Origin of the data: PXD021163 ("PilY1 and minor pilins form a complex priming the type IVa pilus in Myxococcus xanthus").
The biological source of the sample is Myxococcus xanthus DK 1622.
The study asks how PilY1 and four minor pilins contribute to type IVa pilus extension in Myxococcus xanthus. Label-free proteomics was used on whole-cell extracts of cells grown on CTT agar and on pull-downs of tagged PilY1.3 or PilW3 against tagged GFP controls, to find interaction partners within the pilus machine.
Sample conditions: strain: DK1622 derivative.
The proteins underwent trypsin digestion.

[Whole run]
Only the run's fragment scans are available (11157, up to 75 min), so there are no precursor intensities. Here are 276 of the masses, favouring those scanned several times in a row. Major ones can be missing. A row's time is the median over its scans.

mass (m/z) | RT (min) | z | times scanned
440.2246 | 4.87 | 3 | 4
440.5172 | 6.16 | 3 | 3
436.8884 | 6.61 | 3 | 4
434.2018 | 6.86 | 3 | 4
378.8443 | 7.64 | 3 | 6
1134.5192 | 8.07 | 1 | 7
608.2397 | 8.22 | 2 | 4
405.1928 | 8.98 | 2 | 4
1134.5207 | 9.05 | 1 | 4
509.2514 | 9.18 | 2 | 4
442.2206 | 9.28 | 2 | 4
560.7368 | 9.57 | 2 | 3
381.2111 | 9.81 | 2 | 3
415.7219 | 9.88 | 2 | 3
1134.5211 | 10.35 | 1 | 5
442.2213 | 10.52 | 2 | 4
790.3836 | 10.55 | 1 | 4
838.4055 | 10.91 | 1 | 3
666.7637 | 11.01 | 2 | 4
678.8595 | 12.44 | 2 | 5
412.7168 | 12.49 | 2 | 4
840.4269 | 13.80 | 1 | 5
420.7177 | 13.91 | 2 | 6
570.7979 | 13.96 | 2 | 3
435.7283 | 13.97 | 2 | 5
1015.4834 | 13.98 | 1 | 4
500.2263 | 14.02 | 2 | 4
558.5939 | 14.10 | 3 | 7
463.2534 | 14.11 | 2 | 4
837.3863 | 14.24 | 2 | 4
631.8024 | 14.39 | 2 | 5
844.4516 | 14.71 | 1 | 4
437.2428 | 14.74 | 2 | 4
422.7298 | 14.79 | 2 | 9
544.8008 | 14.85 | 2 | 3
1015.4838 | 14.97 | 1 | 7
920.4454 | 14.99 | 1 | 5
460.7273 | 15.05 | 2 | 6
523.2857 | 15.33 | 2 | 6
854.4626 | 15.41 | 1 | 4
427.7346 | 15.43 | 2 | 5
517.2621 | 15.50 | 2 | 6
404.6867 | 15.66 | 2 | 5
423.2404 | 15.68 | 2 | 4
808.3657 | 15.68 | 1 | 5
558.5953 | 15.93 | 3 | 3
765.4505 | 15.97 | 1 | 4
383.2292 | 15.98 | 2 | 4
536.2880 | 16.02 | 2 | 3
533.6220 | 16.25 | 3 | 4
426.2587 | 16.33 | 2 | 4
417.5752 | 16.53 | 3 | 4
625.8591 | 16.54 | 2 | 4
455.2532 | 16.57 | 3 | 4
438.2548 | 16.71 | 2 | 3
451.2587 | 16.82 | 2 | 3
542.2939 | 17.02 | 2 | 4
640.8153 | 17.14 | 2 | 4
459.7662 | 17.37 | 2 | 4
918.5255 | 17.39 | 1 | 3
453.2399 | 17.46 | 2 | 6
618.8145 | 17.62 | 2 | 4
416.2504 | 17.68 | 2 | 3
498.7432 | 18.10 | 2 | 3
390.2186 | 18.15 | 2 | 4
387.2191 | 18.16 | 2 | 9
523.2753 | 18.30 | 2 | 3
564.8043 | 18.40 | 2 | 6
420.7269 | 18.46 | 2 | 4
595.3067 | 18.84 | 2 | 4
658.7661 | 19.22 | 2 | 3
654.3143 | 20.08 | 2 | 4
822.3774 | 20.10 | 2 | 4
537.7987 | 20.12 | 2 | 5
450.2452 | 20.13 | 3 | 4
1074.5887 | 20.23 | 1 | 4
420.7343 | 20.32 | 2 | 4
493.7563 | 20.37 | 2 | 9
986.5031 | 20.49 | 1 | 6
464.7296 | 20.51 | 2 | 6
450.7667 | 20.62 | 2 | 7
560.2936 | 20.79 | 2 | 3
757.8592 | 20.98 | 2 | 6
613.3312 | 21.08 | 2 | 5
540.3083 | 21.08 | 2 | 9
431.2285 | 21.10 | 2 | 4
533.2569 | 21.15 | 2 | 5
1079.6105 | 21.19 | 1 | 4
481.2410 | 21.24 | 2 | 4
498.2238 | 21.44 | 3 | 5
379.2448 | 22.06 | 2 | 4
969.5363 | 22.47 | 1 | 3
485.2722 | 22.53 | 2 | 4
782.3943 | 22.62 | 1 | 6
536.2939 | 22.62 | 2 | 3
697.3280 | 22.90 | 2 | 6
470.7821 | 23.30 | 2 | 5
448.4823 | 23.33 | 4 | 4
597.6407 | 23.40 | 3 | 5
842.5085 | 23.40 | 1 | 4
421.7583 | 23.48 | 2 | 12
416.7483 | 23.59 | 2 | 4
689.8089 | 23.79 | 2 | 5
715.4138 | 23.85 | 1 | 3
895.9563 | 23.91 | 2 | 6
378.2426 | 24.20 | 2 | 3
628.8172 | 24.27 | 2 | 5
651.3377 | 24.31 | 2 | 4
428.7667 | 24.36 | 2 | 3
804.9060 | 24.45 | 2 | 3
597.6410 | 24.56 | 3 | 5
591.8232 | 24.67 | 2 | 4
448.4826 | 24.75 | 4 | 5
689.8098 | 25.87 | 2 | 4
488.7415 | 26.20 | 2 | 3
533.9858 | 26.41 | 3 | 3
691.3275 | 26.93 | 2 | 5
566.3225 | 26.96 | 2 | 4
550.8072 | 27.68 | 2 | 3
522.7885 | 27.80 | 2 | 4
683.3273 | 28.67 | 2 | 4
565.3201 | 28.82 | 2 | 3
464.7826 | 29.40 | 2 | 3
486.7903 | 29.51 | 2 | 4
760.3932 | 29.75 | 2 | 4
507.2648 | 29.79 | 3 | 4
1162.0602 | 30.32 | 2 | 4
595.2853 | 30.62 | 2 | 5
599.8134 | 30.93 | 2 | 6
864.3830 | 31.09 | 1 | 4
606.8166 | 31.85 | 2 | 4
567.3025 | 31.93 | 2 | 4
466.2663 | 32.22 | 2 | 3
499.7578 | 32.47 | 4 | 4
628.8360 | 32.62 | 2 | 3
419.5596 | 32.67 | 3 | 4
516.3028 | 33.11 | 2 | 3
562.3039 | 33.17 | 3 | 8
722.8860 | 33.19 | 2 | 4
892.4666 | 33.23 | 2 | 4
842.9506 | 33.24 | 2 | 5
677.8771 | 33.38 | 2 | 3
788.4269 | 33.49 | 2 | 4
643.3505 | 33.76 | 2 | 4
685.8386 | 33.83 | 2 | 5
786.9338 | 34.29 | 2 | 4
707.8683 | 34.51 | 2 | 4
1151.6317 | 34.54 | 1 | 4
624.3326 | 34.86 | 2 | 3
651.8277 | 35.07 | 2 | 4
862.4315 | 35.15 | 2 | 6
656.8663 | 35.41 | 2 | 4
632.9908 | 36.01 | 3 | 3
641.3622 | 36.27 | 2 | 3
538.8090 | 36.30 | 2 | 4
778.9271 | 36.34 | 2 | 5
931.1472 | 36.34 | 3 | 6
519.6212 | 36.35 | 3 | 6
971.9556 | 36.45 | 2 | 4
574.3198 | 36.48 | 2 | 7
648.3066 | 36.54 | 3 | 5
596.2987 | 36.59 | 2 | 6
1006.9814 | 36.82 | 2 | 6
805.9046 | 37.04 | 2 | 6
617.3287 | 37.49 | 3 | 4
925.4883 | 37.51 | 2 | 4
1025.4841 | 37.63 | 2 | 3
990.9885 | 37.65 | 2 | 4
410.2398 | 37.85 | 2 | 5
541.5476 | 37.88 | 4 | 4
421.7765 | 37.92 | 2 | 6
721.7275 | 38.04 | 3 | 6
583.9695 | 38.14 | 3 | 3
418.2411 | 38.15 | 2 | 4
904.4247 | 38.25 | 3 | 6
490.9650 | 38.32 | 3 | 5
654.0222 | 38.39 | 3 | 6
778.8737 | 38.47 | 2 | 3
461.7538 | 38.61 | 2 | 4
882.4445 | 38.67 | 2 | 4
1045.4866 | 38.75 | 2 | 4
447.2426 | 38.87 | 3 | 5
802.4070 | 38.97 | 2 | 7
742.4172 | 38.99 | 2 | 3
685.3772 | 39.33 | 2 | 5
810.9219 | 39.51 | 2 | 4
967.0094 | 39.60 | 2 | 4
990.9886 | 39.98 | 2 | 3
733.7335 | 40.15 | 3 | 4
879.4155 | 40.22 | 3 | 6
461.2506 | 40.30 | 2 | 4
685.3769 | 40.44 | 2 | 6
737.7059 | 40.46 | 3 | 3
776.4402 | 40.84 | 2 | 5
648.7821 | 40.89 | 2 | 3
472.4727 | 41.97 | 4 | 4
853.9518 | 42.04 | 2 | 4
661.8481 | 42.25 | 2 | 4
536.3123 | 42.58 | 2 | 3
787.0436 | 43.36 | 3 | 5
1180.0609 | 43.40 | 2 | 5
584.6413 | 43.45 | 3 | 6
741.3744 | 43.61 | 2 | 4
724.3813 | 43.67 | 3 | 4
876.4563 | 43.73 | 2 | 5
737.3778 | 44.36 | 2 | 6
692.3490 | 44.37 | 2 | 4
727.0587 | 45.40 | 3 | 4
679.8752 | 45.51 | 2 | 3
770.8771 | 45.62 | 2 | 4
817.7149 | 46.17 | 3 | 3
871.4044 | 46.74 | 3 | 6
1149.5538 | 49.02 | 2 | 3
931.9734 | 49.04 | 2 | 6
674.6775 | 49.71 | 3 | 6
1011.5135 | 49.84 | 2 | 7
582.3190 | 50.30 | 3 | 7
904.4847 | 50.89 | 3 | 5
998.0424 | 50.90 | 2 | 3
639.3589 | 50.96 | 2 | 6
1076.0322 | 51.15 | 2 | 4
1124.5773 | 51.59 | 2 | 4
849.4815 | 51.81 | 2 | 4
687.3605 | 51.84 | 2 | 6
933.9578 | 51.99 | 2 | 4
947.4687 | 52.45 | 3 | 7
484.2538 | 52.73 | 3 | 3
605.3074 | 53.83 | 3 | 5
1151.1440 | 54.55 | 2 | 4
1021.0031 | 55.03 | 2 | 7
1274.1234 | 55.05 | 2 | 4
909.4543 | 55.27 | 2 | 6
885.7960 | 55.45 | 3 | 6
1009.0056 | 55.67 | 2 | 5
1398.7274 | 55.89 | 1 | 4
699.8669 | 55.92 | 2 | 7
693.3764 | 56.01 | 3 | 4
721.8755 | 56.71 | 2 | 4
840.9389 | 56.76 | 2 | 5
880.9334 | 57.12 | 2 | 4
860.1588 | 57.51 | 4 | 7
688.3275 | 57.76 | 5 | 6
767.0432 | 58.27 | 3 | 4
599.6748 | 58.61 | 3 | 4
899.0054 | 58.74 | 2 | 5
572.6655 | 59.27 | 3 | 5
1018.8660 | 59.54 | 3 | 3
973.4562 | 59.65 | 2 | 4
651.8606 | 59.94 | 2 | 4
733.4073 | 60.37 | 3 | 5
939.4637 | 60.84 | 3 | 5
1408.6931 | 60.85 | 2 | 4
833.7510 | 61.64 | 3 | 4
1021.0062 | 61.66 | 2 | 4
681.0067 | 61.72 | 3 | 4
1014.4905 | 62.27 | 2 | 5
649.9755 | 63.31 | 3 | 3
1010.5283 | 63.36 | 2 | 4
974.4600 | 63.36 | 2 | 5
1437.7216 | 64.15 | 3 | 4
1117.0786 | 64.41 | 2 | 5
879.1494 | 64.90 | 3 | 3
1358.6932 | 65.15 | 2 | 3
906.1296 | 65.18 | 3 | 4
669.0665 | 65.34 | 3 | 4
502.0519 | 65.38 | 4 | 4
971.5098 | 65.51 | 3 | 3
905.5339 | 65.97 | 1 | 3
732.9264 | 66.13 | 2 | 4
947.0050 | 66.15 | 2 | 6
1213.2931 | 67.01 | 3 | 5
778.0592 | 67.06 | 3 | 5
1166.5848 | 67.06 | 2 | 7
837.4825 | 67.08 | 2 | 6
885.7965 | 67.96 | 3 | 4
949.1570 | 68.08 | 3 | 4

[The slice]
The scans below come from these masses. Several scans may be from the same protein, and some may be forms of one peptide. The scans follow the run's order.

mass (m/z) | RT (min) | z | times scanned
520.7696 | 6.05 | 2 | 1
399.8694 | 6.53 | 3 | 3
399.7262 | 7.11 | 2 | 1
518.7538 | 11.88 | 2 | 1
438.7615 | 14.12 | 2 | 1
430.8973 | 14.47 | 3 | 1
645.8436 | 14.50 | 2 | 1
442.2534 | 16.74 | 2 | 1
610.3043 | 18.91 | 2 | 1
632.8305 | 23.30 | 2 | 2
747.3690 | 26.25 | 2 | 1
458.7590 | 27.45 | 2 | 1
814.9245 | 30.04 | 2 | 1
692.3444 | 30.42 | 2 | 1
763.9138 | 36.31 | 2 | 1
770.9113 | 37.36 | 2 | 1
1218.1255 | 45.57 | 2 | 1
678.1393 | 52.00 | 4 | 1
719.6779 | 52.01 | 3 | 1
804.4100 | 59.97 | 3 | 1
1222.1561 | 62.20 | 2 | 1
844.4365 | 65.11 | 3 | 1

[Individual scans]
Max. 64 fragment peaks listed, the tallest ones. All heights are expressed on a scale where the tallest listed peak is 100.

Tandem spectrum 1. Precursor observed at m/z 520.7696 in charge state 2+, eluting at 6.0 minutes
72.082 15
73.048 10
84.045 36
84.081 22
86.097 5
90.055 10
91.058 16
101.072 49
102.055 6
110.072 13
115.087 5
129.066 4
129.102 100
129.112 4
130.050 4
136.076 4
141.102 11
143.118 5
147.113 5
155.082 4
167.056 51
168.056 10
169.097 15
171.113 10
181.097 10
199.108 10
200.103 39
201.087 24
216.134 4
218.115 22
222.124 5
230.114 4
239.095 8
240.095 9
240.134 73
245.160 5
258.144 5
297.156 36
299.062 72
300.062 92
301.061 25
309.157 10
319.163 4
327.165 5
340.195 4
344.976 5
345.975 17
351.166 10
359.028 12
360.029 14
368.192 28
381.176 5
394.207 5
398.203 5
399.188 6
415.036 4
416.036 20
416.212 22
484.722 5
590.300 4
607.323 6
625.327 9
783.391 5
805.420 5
Likeliest peptide: EKPAQAPTQA (prob. 90%)
Protein: Lipoprotein signal peptidase (lspA, Q1DFD0)
Assignments: imm(E-18) 84.045, imm(K-17) 84.081, y1 90.055, imm(Q) 101.072, a1 102.055, y2-18 200.103, y2-17 201.087, y2 218.115, b2-18 240.134, b2 258.144, y3 319.163, y4-18 398.203, y4-17 399.188, y4 416.212, b6-18 607.323, b6 625.327, y8 783.391, b8-18 805.420

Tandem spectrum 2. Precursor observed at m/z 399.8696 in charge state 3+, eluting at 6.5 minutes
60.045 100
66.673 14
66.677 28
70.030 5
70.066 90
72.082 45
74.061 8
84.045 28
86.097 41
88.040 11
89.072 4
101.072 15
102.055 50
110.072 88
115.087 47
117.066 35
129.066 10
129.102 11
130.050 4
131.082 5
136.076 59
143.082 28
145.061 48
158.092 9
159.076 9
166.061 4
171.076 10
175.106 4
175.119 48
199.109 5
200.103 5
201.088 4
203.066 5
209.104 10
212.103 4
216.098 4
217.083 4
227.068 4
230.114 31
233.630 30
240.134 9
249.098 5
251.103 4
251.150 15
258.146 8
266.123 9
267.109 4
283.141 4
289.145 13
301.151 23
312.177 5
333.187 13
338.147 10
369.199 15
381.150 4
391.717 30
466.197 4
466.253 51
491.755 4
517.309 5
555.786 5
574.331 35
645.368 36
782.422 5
Likeliest peptide: SGAAEHAGALASR (prob. 99%)
Protein: PBS lyase HEAT-like repeat protein (MXAN_1397, Q1DCG9)
Assignments: a1 60.045, imm(E-18) 84.045, imm(L/I) 86.097, imm(E) 102.055, imm(H) 110.072, a2 117.066, b2 145.061, y1-17 158.092, y1 175.119, int GAA 200.103, b3 216.098, int HAG 266.123, y3 333.187, int AEH 338.147, y8^2 391.717, y10^2 491.755, y5 517.309, y12^2 555.786, y6 574.331, y7 645.368, y8 782.422

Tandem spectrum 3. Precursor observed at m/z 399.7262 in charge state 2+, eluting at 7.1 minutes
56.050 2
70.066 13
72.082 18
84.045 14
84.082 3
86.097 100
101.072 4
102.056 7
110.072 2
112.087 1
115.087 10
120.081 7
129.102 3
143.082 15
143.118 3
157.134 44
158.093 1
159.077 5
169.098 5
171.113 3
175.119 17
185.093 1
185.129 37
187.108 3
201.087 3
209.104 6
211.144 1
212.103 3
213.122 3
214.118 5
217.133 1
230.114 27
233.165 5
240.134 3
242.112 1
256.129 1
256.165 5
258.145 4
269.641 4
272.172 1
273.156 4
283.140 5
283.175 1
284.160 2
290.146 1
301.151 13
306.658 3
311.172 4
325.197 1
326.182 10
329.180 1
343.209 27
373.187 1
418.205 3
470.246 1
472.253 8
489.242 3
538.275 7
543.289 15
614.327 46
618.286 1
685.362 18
Likeliest peptide: LAAAEPAR (prob. 99%)
Protein: PBS lyase HEAT-like repeat protein (MXAN_1397, Q1DCG9)
Assignments: imm(P) 70.066, imm(E-18) 84.045, imm(L/I) 86.097, imm(E) 102.056, imm(R-17) 112.087, int AA-28 115.087, int AA 143.082, a2 157.134, y1-17 158.093, int PA 169.098, y1 175.119, b2 185.129, int AE 201.087, int AAA 214.118, b3 256.165, y3-18 325.197, y3-17 326.182, y3 343.209, y4 472.253, y5 543.289, y6 614.327, y7 685.362

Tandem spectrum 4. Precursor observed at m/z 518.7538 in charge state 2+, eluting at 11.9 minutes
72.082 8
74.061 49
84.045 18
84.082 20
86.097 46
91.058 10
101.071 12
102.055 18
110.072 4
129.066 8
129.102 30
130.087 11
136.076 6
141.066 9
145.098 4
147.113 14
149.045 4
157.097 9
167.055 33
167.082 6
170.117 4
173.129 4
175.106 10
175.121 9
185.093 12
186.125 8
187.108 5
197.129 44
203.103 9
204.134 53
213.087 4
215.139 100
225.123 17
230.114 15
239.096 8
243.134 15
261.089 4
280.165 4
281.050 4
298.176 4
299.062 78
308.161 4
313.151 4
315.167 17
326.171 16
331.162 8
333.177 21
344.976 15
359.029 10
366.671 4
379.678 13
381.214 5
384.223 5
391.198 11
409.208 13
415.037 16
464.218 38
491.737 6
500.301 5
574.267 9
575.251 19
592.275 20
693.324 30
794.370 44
Likeliest peptide: ELTTQMEGK (prob. 99%)
Protein: Lipoprotein signal peptidase (lspA, Q1DFD0)
Assignments: imm(T) 74.061, imm(E-18) 84.045, imm(K-17) 84.082, imm(L/I) 86.097, imm(Q) 101.071, a1 102.055, y1-18 129.102, y1-17 130.087, y1 147.113, int TT-28 175.106, int TT-18 185.093, y2-18 186.125, y2-17 187.108, int TT 203.103, y2 204.134, a2 215.139, b2-18 225.123, int TQ 230.114, b2 243.134, int ME 261.089, int TTQ-18 313.151, y3-18 315.167, b3-18 326.171, int TTQ 331.162, y3 333.177, y4 464.218, y5-18 574.267, y5-17 575.251, y5 592.275, y6 693.324, y7 794.370

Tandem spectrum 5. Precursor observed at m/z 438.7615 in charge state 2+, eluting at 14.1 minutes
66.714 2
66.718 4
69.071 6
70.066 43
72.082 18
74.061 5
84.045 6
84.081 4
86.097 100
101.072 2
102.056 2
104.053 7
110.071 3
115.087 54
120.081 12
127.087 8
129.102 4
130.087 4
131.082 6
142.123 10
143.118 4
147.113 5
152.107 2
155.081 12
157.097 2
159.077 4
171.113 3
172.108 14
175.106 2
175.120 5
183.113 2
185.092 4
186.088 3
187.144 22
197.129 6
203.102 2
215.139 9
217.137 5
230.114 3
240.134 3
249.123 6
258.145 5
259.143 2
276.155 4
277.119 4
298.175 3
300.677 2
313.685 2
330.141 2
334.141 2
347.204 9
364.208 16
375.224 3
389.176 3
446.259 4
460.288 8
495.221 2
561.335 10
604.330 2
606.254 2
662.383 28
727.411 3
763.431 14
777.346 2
Likeliest peptide: ITTTLATR (prob. 99%)
Protein: Peptidase, M50 family (MXAN_6305, Q1CYU3)
Assignments: imm(T) 74.061, imm(L/I) 86.097, y1 175.120, a2 187.144, b2-18 197.129, b2 215.139, y2-17 259.143, b3-18 298.175, y3 347.204, y4 460.288, y5 561.335, y6 662.383, y7 763.431
Further peaks fit a co-eluting peptide: MLSHHGNPTGISAAVEK [z=4] - y1 147.113, y2 276.155, y3 375.224, y4 446.259, y6 604.330, b7 777.346

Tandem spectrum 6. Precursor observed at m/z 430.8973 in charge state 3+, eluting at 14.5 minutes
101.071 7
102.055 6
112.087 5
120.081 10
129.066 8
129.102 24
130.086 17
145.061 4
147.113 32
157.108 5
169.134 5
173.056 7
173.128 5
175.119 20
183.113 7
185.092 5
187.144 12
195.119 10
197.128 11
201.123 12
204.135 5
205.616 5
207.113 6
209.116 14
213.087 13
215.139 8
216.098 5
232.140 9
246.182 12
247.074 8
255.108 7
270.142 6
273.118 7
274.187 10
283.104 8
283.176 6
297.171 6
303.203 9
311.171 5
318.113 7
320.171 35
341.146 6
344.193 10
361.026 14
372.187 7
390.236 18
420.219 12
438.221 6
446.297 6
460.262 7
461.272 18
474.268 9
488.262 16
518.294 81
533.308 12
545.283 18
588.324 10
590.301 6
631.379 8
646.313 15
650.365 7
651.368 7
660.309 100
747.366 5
Likeliest peptide: RYPAGDLGASGVK (prob. 99%)
Protein: NHL repeat protein (MXAN_6584, Q1CY18)
Assignments: int AG-28 101.071, imm(R-17) 112.087, int AG 129.066, y1-18 129.102, y1-17 130.086, int SG 145.061, y1 147.113, int GD 173.056, b3^2 209.116, int GAS 216.098, y2 246.182, int GASG 273.118, y3 303.203, b2 320.171, int PAGD 341.146, y4 390.236, y5 461.272, b4 488.262, y6 518.294, b5 545.283, y7 631.379, b6 660.309

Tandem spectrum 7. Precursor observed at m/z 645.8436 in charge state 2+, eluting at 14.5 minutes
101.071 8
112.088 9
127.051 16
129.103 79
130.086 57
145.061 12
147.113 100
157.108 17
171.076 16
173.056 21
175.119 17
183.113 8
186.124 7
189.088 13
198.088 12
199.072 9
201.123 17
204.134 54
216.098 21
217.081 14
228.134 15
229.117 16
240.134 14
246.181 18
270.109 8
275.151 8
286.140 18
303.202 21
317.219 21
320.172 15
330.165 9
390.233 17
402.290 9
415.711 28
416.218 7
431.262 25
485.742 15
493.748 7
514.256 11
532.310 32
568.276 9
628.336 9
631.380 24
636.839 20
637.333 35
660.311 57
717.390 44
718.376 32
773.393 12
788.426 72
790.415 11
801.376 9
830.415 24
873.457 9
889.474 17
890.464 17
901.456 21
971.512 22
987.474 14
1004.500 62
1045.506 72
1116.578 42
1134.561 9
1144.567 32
Same neutral mass as scan 6, in a different charge state and at about the same time. Shared peaks include scan 6's b2, b6, y1, y2, y3, y4 and y7.
Likeliest peptide: RYPAGDLGASGVK (prob. 99%)
Protein: NHL repeat protein (MXAN_6584, Q1CY18)
Assignments: imm(R-17) 112.088, int SG-18 127.051, y1-18 129.103, y1-17 130.086, int SG 145.061, y1 147.113, int GAS-18 198.088, int DL-28 201.123, int GAS 216.098, int DL 229.117, y2 246.181, y3 303.202, b2 320.172, y4 390.233, b8^2 415.711, b10-18^2 485.742, b11-18^2 514.256, y7 631.380, precursor-18^2 636.839, precursor-17^2 637.333, b6 660.311, b7 773.393, b8 830.415, a9 873.457, b9 901.456, y11 971.512, b11 1045.506, y12-18 1116.578, b12 1144.567
Further peaks fit a co-eluting peptide: GDLNTAANTNLGK [z=2] - b2 173.056, y2 204.134, b3 286.140, y3 317.219, y4 431.262, y5 532.310, y7 717.390, y8 788.426, y9 889.474

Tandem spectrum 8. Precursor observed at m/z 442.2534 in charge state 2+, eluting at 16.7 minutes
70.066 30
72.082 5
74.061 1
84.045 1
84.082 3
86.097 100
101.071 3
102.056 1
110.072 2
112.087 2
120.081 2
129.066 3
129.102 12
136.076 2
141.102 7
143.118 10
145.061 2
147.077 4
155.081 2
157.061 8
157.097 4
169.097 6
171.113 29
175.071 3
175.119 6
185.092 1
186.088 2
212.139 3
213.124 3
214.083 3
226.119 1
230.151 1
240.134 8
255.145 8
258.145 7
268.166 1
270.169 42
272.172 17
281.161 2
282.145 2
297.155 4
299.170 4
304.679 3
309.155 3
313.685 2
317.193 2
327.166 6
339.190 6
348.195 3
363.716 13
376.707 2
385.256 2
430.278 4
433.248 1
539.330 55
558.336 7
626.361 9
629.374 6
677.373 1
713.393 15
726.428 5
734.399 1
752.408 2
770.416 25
Likeliest peptide: LGSSPGIPR (prob. 99%)
Protein: NHL repeat protein (MXAN_6584, Q1CY18)
Assignments: imm(P) 70.066, imm(L/I) 86.097, imm(R-17) 112.087, a2 143.118, int GS 145.061, int SS-28 147.077, int PG 155.081, int SS-18 157.061, int SP-28 157.097, b2 171.113, int SS 175.071, y1 175.119, int SP 185.092, a3 230.151, b3-18 240.134, y2-17 255.145, b3 258.145, int PGI 268.166, y5^2 270.169, y2 272.172, y6-18^2 304.679, y6^2 313.685, b4-18 327.166, y7-18^2 348.195, y8-18^2 376.707, y3 385.256, precursor-18^2 433.248, y5 539.330, y6 626.361, y7 713.393, y8-18 752.408, y8 770.416

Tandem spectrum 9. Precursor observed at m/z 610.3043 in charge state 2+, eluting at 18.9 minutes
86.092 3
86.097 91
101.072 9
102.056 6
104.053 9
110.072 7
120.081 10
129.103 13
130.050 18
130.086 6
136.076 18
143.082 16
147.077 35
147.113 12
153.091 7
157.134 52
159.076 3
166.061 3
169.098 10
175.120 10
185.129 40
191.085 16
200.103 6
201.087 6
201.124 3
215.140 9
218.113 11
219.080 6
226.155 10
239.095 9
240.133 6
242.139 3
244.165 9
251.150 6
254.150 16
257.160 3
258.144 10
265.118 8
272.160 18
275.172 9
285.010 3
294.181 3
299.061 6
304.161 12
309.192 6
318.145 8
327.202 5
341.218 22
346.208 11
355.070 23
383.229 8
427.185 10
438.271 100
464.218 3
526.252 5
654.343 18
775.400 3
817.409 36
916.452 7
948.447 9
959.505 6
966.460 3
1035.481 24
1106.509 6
Likeliest peptide: LASMYSEPPPK (prob. 99%)
Protein: Lipoprotein signal peptidase (lspA, Q1DFD0)
Assignments: imm(L/I) 86.097, imm(E) 102.056, imm(M) 104.053, y1-18 129.103, y1-17 130.086, imm(Y) 136.076, y1 147.113, a2 157.134, int AS 159.076, b2 185.129, int SM-28 191.085, int SM 219.080, y2-18 226.155, y2 244.165, b3-18 254.150, b3 272.160, y3 341.218, y4 438.271, y6 654.343, y7 817.409, y8 948.447, y9 1035.481, y10 1106.509

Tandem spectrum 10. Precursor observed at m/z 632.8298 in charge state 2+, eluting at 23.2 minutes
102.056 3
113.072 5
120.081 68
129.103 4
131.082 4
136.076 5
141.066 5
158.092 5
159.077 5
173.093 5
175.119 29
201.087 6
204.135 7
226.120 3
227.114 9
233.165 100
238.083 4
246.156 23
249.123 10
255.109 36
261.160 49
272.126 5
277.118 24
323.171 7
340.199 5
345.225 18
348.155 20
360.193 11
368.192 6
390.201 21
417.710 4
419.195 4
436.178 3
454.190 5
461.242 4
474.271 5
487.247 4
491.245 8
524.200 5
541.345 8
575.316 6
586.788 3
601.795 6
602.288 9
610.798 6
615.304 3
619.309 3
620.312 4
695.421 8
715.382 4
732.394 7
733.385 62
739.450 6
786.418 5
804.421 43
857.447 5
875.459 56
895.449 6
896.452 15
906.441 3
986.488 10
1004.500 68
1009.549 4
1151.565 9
Likeliest peptide: IFEAATGTEVAR (prob. 99%)
Protein: Lipoprotein (MXAN_6837, Q1CXB9)
Assignments: imm(E) 102.056, imm(F) 120.081, int TG-28 131.082, int TG-18 141.066, y1-17 158.092, int TG 159.077, int AT 173.093, y1 175.119, int EA 201.087, a2 233.165, y2 246.156, int FE-28 249.123, b2 261.160, int EAA 272.126, int FE 277.118, y3 345.225, int FEA 348.155, b3 390.201, int FEAA 419.195, b4 461.242, y4 474.271, y5 575.316, y7 733.385, y8-18 786.418, y8 804.421, y9-18 857.447, y9 875.459, y10-18 986.488, y10 1004.500, y11 1151.565

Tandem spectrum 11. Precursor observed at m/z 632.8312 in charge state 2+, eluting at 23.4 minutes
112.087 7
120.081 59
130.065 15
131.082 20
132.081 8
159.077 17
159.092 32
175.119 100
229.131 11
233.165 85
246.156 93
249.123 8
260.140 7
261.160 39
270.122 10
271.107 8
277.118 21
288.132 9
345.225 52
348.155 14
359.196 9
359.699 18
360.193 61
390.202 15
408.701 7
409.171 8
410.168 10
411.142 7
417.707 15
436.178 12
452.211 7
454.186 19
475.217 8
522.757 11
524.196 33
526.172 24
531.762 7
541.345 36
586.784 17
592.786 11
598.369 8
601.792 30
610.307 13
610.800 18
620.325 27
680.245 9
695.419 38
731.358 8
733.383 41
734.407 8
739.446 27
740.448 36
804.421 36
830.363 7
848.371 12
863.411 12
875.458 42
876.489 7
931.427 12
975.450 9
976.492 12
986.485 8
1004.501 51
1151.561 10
Same precursor as scan 10 and at about the same time. Shared peaks include that scan's y1, y2, y3, y7, y8, y9, y10 and y11.
Likeliest peptide: IFEAATGTEVAR (prob. 99%)
Protein: Lipoprotein (MXAN_6837, Q1CXB9)
Assignments: imm(R-17) 112.087, imm(F) 120.081, int TG-28 131.082, int TG 159.077, y1 175.119, y2-17 229.131, a2 233.165, y2 246.156, int FE-28 249.123, b2 261.160, int FE 277.118, y3 345.225, int FEA 348.155, b3 390.202, y7 733.383, y8 804.421, y9 875.458, y10-18 986.485, y10 1004.501, y11 1151.561

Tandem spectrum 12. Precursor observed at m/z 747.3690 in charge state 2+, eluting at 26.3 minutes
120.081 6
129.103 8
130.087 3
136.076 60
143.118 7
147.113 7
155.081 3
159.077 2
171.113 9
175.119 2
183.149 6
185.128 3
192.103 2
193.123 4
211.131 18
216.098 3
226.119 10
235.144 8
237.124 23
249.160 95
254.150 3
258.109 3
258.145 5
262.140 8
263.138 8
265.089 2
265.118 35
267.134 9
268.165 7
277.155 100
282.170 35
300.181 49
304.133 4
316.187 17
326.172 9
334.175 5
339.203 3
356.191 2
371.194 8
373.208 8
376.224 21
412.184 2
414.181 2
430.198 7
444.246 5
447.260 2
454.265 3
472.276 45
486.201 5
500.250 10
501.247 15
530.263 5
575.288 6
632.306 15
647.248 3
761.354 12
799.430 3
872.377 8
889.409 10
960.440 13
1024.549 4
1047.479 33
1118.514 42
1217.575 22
Likeliest peptide: LYVASAQEC(+57.02)PLDK (prob. 99%)
Protein: Transcriptional regulator MraZ (mraZ, Q1D0S0)
Assignments: y1-18 129.103, y1-17 130.087, imm(Y) 136.076, int VA-28 143.118, y1 147.113, int AS 159.077, int VA 171.113, int YV-28 235.144, a2 249.160, int QE 258.109, int VAS 258.145, y2 262.140, int YV 263.138, b2 277.155, int PLD 326.172, int YVA 334.175, b3 376.224, b4 447.260, y4-18 454.265, y4 472.276, int C(+57.02)PLD 486.201, y5 632.306, y6 761.354, y7-17 872.377, y7 889.409, y8 960.440, y9 1047.479, y10 1118.514, y11 1217.575

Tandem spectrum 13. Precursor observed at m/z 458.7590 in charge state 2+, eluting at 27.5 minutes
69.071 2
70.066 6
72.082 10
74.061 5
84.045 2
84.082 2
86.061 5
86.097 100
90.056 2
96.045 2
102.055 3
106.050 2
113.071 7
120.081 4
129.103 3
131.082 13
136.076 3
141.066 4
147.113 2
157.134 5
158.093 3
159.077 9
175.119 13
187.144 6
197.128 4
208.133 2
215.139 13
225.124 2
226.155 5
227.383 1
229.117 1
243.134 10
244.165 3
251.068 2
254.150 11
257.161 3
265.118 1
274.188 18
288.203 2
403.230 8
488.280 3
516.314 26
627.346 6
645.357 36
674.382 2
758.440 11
Likeliest peptide: GTIELEVR (prob. 99%)
Protein: ABC transporter, ATP-binding protein (MXAN_1547, Q1DC24)
Assignments: imm(V) 72.082, imm(T) 74.061, imm(E-18) 84.045, imm(L/I) 86.097, imm(E) 102.055, a2 131.082, b2-18 141.066, y1-17 158.093, b2 159.077, y1 175.119, int TI-28 187.144, int TI-18 197.128, int TI 215.139, int IE-18 225.124, int EV 229.117, int IE 243.134, a3 244.165, b3-18 254.150, y2-17 257.161, y2 274.188, y3 403.230, y4 516.314, y5-18 627.346, y5 645.357, y6 758.440

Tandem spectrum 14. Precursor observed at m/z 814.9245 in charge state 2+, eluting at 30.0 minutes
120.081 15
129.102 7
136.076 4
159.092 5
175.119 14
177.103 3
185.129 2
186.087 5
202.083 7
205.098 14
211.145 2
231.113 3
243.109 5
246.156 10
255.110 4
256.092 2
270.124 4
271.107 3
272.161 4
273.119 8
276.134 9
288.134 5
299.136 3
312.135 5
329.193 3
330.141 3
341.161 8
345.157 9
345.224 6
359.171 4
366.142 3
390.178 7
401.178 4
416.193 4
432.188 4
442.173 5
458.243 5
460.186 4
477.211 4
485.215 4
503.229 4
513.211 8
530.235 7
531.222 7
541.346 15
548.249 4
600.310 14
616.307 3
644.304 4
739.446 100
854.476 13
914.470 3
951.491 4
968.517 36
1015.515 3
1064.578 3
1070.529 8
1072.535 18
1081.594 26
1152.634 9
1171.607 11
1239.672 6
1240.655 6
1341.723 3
Likeliest peptide: WTAVVGTSQVPSSPGR (prob. 99%)
Protein: Pilus biogenesis operon protein (MXAN_0362, Q1DFD7)
Assignments: imm(W) 159.092, y1 175.119, b2-18 270.124, b2 288.134, y3 329.193, b3-18 341.161, b3 359.171, b4 458.243, y6 600.310, y9 914.470, y10 1015.515, y11 1072.535, y12 1171.607, y14 1341.723
Further peaks fit a co-eluting peptide: FGANSAIDDPTPVVAR [z=2] - b2 205.098, y2 246.156, b3 276.134, y3 345.224, b4 390.178, b5 477.211, y5 541.346, b6 548.249, y7 739.446, y8 854.476, y12 1240.655

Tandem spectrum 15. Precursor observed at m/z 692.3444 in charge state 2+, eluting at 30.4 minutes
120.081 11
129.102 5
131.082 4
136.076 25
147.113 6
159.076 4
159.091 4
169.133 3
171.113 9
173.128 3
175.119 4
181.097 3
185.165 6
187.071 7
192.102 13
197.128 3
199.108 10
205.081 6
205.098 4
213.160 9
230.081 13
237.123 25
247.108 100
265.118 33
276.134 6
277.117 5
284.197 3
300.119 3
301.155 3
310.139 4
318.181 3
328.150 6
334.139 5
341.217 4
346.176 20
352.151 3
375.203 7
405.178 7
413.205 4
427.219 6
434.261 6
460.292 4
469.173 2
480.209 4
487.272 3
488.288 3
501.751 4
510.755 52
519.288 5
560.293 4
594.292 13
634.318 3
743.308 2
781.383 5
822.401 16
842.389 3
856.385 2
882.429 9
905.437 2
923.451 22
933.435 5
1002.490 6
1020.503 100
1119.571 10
Likeliest peptide: YTVPTEVC(+57.02)SSLK (prob. 99%)
Protein: Lipoprotein (MXAN_6837, Q1CXB9)
Assignments: y1-18 129.102, imm(Y) 136.076, y1 147.113, int VP-28 169.133, int PT-28 171.113, int PT-18 181.097, int VP 197.128, int PT 199.108, a2 237.123, b2-18 247.108, b2 265.118, int PTE-18 310.139, int PTE 328.150, b3-18 346.176, int VPTE 427.219, y4 434.261, y9-18^2 501.751, y9^2 510.755, y10^2 560.293, y5 594.292, y7 822.401, y8-18 905.437, y8 923.451, y9-18 1002.490, y9 1020.503, y10 1119.571
Further peaks fit a co-eluting peptide: SADNLTFDGSSIR [z=2] - b2 159.076, y1 175.119, y5 519.288, y6 634.318, y7 781.383, y8 882.429

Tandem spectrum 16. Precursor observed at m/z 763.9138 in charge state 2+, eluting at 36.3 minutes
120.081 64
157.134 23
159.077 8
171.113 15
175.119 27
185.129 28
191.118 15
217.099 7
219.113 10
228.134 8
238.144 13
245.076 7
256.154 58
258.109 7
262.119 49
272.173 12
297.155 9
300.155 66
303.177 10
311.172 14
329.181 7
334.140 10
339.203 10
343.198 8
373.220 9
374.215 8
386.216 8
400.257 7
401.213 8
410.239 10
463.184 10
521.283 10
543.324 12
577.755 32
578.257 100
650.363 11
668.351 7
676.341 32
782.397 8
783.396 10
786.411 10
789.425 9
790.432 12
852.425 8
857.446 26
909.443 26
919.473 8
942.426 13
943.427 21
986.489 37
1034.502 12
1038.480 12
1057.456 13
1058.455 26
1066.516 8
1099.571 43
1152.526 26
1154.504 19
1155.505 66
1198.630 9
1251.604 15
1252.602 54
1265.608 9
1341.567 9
Likeliest peptide: LGASVLEANEGLTPR (prob. 99%)
Protein: Peptidase, M50 family (MXAN_6305, Q1CYU3)
Assignments: b2 171.113, y1 175.119, y2 272.173, b4-18 311.172, b4 329.181, y3 373.220, b5-18 410.239, y5 543.324, y7 786.411, y8 857.446, y9 986.489, y10 1099.571, y11 1198.630

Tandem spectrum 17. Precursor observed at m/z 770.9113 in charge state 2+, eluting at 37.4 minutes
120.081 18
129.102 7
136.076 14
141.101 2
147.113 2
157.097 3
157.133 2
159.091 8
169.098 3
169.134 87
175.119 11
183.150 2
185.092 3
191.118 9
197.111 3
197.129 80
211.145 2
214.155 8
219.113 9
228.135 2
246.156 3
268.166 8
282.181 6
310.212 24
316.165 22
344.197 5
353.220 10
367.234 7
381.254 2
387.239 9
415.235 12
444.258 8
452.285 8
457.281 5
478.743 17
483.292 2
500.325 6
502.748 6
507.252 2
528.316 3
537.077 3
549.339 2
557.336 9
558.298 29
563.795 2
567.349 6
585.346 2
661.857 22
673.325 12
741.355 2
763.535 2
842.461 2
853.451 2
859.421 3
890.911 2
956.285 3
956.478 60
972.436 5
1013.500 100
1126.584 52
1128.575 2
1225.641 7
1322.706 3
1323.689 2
Likeliest peptide: FAPVLGPSVDNPATR (prob. 99%)
Protein: NAD-dependent epimerase/dehydratase domain-containing protein (MXAN_4027, Q1D567)
Assignments: imm(F) 120.081, int AP-28 141.101, int PS-28 157.097, int AP 169.098, int PV-28 169.134, y1 175.119, int PS 185.092, a2 191.118, int PV 197.129, b2 219.113, int APV 268.166, int PVL 310.212, b3 316.165, int PVLG 367.234, a4 387.239, b4 415.235, y4 444.258, y9^2 478.743, a5 500.325, y10^2 507.252, b5 528.316, y5 558.298, y11^2 563.795, b6 585.346, y13^2 661.857, y6 673.325, y8 859.421, y9 956.478, y10 1013.500, y11 1126.584, y12 1225.641, y13 1322.706

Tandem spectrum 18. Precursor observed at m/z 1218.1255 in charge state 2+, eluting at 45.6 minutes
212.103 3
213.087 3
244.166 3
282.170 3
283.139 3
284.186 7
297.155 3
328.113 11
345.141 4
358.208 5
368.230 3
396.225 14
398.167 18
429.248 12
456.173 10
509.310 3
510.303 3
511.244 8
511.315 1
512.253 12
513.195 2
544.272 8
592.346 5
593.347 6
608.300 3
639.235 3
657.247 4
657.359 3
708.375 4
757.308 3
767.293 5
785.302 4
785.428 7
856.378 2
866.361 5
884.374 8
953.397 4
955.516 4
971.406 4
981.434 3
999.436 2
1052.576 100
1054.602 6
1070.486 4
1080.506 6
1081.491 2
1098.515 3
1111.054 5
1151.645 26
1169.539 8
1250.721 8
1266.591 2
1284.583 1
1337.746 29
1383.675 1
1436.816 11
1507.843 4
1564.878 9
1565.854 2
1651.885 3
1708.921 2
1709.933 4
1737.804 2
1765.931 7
Likeliest peptide: LTPDDQGGSGAVSVVPGIQIDAGGPK (prob. 99%)
Protein: NHL repeat protein (MXAN_6584, Q1CY18)
Assignments: int GGP 212.103, int PD 213.087, y2 244.166, int AGGP 283.139, int PDD 328.113, y4 358.208, int PGIQ 396.225, y5 429.248, int PDDQ 456.173, int PGIQI 509.310, int PDDQG 513.195, y6 544.272, y7 657.359, y8 785.428, y10 955.516, b11-18 981.434, b11 999.436, y11 1052.576, b12-18 1080.506, b12-17 1081.491, b12 1098.515, y24^2 1111.054, y12 1151.645, y13 1250.721, b14-18 1266.591, b14 1284.583, y14 1337.746, b15 1383.675, y15 1436.816, y16 1507.843, y17 1564.878, y18 1651.885, y19 1708.921, y20 1765.931

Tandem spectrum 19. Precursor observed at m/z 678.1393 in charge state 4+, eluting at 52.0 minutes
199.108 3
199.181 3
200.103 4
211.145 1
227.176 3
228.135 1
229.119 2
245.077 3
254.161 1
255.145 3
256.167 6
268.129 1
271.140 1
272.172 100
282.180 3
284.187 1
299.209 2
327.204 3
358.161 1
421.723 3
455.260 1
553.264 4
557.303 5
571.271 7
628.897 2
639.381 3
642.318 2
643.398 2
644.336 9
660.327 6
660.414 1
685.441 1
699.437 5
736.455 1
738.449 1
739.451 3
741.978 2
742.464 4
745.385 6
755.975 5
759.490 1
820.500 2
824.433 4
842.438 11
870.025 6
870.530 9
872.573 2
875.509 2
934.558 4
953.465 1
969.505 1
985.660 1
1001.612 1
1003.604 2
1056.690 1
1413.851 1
Likeliest peptide: VGVAQALVHKPALLILDEPTSGLDPR (prob. 99%)
Protein: ABC transporter, ATP-binding protein (MXAN_1547, Q1DC24)
Assignments: int PT 199.108, int LL-28 199.181, int AQ 200.103, int LL 227.176, int GVA 228.135, int LD 229.119, int DE 245.077, y2-18 254.161, y2-17 255.145, b3 256.167, int AQA 271.140, y2 272.172, int PAL 282.180, a4 299.209, b4 327.204, int LDE 358.161, y8^2 421.723, b5 455.260, y5 557.303, int PTSGLD 571.271, b7 639.381, y6 644.336, b14^2 699.437, b8 738.449, y7 745.385, b15^2 755.975, y8-18 824.433, y8 842.438, b17^2 870.025, b17^2 M+1 870.530, b9 875.509, b18^2 934.558, y9-18 953.465, b10 1003.604

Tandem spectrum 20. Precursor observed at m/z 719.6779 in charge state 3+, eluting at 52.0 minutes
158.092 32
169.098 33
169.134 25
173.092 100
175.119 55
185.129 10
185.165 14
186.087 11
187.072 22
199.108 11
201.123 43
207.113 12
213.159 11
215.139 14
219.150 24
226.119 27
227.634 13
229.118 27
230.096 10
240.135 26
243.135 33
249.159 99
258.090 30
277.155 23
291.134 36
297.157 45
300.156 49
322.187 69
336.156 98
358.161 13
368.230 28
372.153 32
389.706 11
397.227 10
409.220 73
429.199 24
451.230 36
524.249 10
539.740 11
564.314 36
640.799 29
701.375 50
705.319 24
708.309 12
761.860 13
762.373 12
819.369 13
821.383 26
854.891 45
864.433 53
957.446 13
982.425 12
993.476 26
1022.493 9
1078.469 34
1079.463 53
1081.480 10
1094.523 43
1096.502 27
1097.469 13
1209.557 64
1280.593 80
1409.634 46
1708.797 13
Likeliest peptide: TAYIADLEADTEYHLEFR (prob. 99%)
Protein: Lipoprotein (MXAN_6837, Q1CXB9)
Assignments: y1-17 158.092, b2 173.092, y1 175.119, int IA 185.129, int AD 187.072, int DL-28 201.123, int LE-28 215.139, y3^2 226.119, int DL 229.118, int LE 243.135, int YI-28 249.159, int YI 277.155, int IAD 300.156, y2 322.187, b3 336.156, int DLE 358.161, int ADLE 429.199, y3 451.230, y4 564.314, y10^2 640.799, y5 701.375, y11^2 705.319, y12^2 761.860, y13^2 819.369, y14^2 854.891, y6 864.433, y7 993.476, y8 1094.523, y9 1209.557, y10 1280.593, y11 1409.634, y14 1708.797

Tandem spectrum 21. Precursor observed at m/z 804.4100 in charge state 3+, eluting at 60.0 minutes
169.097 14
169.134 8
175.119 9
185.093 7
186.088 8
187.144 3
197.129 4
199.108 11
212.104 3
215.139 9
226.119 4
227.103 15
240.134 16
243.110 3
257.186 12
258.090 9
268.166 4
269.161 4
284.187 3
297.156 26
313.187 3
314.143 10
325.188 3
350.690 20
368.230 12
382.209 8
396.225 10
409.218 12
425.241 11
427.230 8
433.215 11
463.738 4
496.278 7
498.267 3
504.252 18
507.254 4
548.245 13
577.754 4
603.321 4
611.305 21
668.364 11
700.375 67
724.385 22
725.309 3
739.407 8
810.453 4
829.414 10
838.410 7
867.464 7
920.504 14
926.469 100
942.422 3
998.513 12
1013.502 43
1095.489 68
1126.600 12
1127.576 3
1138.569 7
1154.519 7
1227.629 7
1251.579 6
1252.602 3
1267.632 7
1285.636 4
Likeliest peptide: AGGQLAGLAAGMWTLSPEPVAGSGGR (prob. 99%)
Protein: NHL repeat protein (MXAN_6584, Q1CY18)
Assignments: int PV-28 169.134, y1 175.119, int SP 185.093, b3 186.088, int TL-28 187.144, int PV 197.129, int PE-28 199.108, int TL 215.139, int PE 227.103, int GGQ 243.110, int PVA 268.166, int QLA 313.187, b4 314.143, int PVAG 325.188, y8^2 350.690, b5-18 409.218, b5 427.230, y5 433.215, y10^2 463.738, b6 498.267, y6 504.252, y11^2 507.254, y7 603.321, y8 700.375, b9 739.407, b10 810.453, y9 829.414, b11 867.464, y10 926.469, b12 998.513, y11 1013.502, y13 1227.629, b14-18 1267.632, b14 1285.636

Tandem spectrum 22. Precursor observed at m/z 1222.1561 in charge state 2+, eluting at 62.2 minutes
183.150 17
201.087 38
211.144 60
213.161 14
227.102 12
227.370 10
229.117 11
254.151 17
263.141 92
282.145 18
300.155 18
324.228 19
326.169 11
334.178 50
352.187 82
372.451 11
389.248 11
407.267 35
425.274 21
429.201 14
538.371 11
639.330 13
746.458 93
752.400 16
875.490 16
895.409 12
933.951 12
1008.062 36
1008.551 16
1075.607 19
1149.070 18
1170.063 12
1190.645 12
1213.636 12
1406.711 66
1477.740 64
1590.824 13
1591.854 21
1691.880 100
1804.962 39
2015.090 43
Likeliest peptide: EAVEPLITLATDDTVEPFLNKK (prob. 99%)
Protein: PBS lyase HEAT-like repeat protein (MXAN_1397, Q1DCG9)
Assignments: int PL-28 183.150, b2 201.087, int PL 211.144, int EP 227.102, int VE 229.117, b3-18 282.145, b3 300.155, int PLI 324.228, int VEP 326.169, y3 389.248, int PLIT 425.274, b4 429.201, b6 639.330, y6 746.458, y7 875.490, y18^2 1008.062, y9 1075.607, y10 1190.645, precursor-17^2 1213.636, y12 1406.711, y13 1477.740, y14 1590.824, y15 1691.880, y16 1804.962, y18 2015.090

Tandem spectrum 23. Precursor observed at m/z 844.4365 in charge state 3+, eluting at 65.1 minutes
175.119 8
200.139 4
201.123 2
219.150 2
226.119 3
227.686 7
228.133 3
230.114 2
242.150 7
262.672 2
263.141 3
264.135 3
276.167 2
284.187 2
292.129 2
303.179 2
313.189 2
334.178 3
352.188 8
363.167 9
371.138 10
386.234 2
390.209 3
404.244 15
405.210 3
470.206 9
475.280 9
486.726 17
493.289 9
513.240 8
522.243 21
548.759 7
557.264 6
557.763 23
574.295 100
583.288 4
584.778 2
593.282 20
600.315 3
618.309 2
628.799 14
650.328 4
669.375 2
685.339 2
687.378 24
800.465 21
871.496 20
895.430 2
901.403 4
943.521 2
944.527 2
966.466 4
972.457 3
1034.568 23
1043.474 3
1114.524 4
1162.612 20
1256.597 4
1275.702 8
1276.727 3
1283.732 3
Likeliest peptide: QVC(+57.02)VLDGEAAAAAIQYALIPSSQR (prob. 99%)
Protein: NHL repeat protein (MXAN_6584, Q1CY18)
Assignments: y1 175.119, a2 200.139, b2 228.133, int IQ 242.150, int QY-28 264.135, int QY 292.129, y2 303.179, int AIQ 313.189, int QYA 363.167, b3-17 371.138, y3 390.209, int IQY 405.210, b4-17 470.206, y5-17 557.264, y5 574.295, b5-17 583.288, b5 600.315, y6-18 669.375, y6 687.378, y7 800.465, y8 871.496, b8 901.403, b9 972.457, y9 1034.568, b10 1043.474, b11 1114.524, y10 1162.612, b13 1256.597, y11 1275.702

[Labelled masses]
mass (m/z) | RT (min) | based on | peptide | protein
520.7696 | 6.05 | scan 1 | EKPAQAPTQA | lspA
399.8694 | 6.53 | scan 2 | SGAAEHAGALASR | PBS lyase HEAT-like repeat protein (Q1DCG9)
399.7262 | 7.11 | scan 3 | LAAAEPAR | PBS lyase HEAT-like repeat protein (Q1DCG9)
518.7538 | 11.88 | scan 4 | ELTTQMEGK | lspA
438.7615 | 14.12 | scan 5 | ITTTLATR | Peptidase, M50 family (Q1CYU3)
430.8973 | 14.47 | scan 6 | RYPAGDLGASGVK | NHL repeat protein (Q1CY18)
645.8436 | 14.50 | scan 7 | RYPAGDLGASGVK | NHL repeat protein (Q1CY18)
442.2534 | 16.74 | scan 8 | LGSSPGIPR | NHL repeat protein (Q1CY18)
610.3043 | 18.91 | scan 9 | LASMYSEPPPK | lspA
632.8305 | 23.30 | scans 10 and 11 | IFEAATGTEVAR | Lipoprotein (Q1CXB9)
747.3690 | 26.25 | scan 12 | LYVASAQEC(+57.02)PLDK | mraZ
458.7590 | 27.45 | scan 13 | GTIELEVR | ABC transporter, ATP-binding protein (Q1DC24)
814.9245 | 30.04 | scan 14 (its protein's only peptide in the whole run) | WTAVVGTSQVPSSPGR | Pilus biogenesis operon protein (Q1DFD7) (rests on one peptide)
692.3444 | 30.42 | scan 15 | YTVPTEVC(+57.02)SSLK | Lipoprotein (Q1CXB9)
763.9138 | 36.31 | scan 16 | LGASVLEANEGLTPR | Peptidase, M50 family (Q1CYU3)
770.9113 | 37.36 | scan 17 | FAPVLGPSVDNPATR | NAD-dependent epimerase/dehydratase domain-containing protein (Q1D567)
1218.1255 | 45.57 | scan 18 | LTPDDQGGSGAVSVVPGIQIDAGGPK | NHL repeat protein (Q1CY18)
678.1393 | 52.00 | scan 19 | VGVAQALVHKPALLILDEPTSGLDPR | ABC transporter, ATP-binding protein (Q1DC24)
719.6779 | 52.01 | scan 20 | TAYIADLEADTEYHLEFR | Lipoprotein (Q1CXB9)
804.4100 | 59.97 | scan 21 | AGGQLAGLAAGMWTLSPEPVAGSGGR | NHL repeat protein (Q1CY18)
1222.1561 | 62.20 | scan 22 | EAVEPLITLATDDTVEPFLNKK | PBS lyase HEAT-like repeat protein (Q1DCG9)
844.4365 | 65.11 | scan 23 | QVC(+57.02)VLDGEAAAAAIQYALIPSSQR | NHL repeat protein (Q1CY18)

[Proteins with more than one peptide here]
- Scans 1, 4 and 9: 3 peptides of Lipoprotein signal peptidase (lspA, Q1DFD0). These scans cover residues 29-37, 44-54 and 193-202 of its 202 residues.
- Scans 2, 3 and 22: 3 peptides of PBS lyase HEAT-like repeat protein (MXAN_1397, Q1DCG9). These scans cover residues 158-179, 375-382 and 451-463 of its 531 residues.
- Scans 5 and 16: 2 peptides of Peptidase, M50 family (MXAN_6305, Q1CYU3). These scans cover residues 173-180 and 269-283 of its 475 residues.
- Scans 6, 7, 8, 18, 21 and 23: 5 peptides of NHL repeat protein (MXAN_6584, Q1CY18). These scans cover residues 110-135, 146-169, 201-209, 232-244 and 390-415 of its 481 residues.
- Scans 10, 11, 15 and 20: 3 peptides of Lipoprotein (MXAN_6837, Q1CXB9). These scans cover residues 163-174 and 178-207 of its 227 residues.
- Scans 13 and 19: 2 peptides of ABC transporter, ATP-binding protein (MXAN_1547, Q1DC24). These scans cover residues 141-166 and 226-233 of its 309 residues.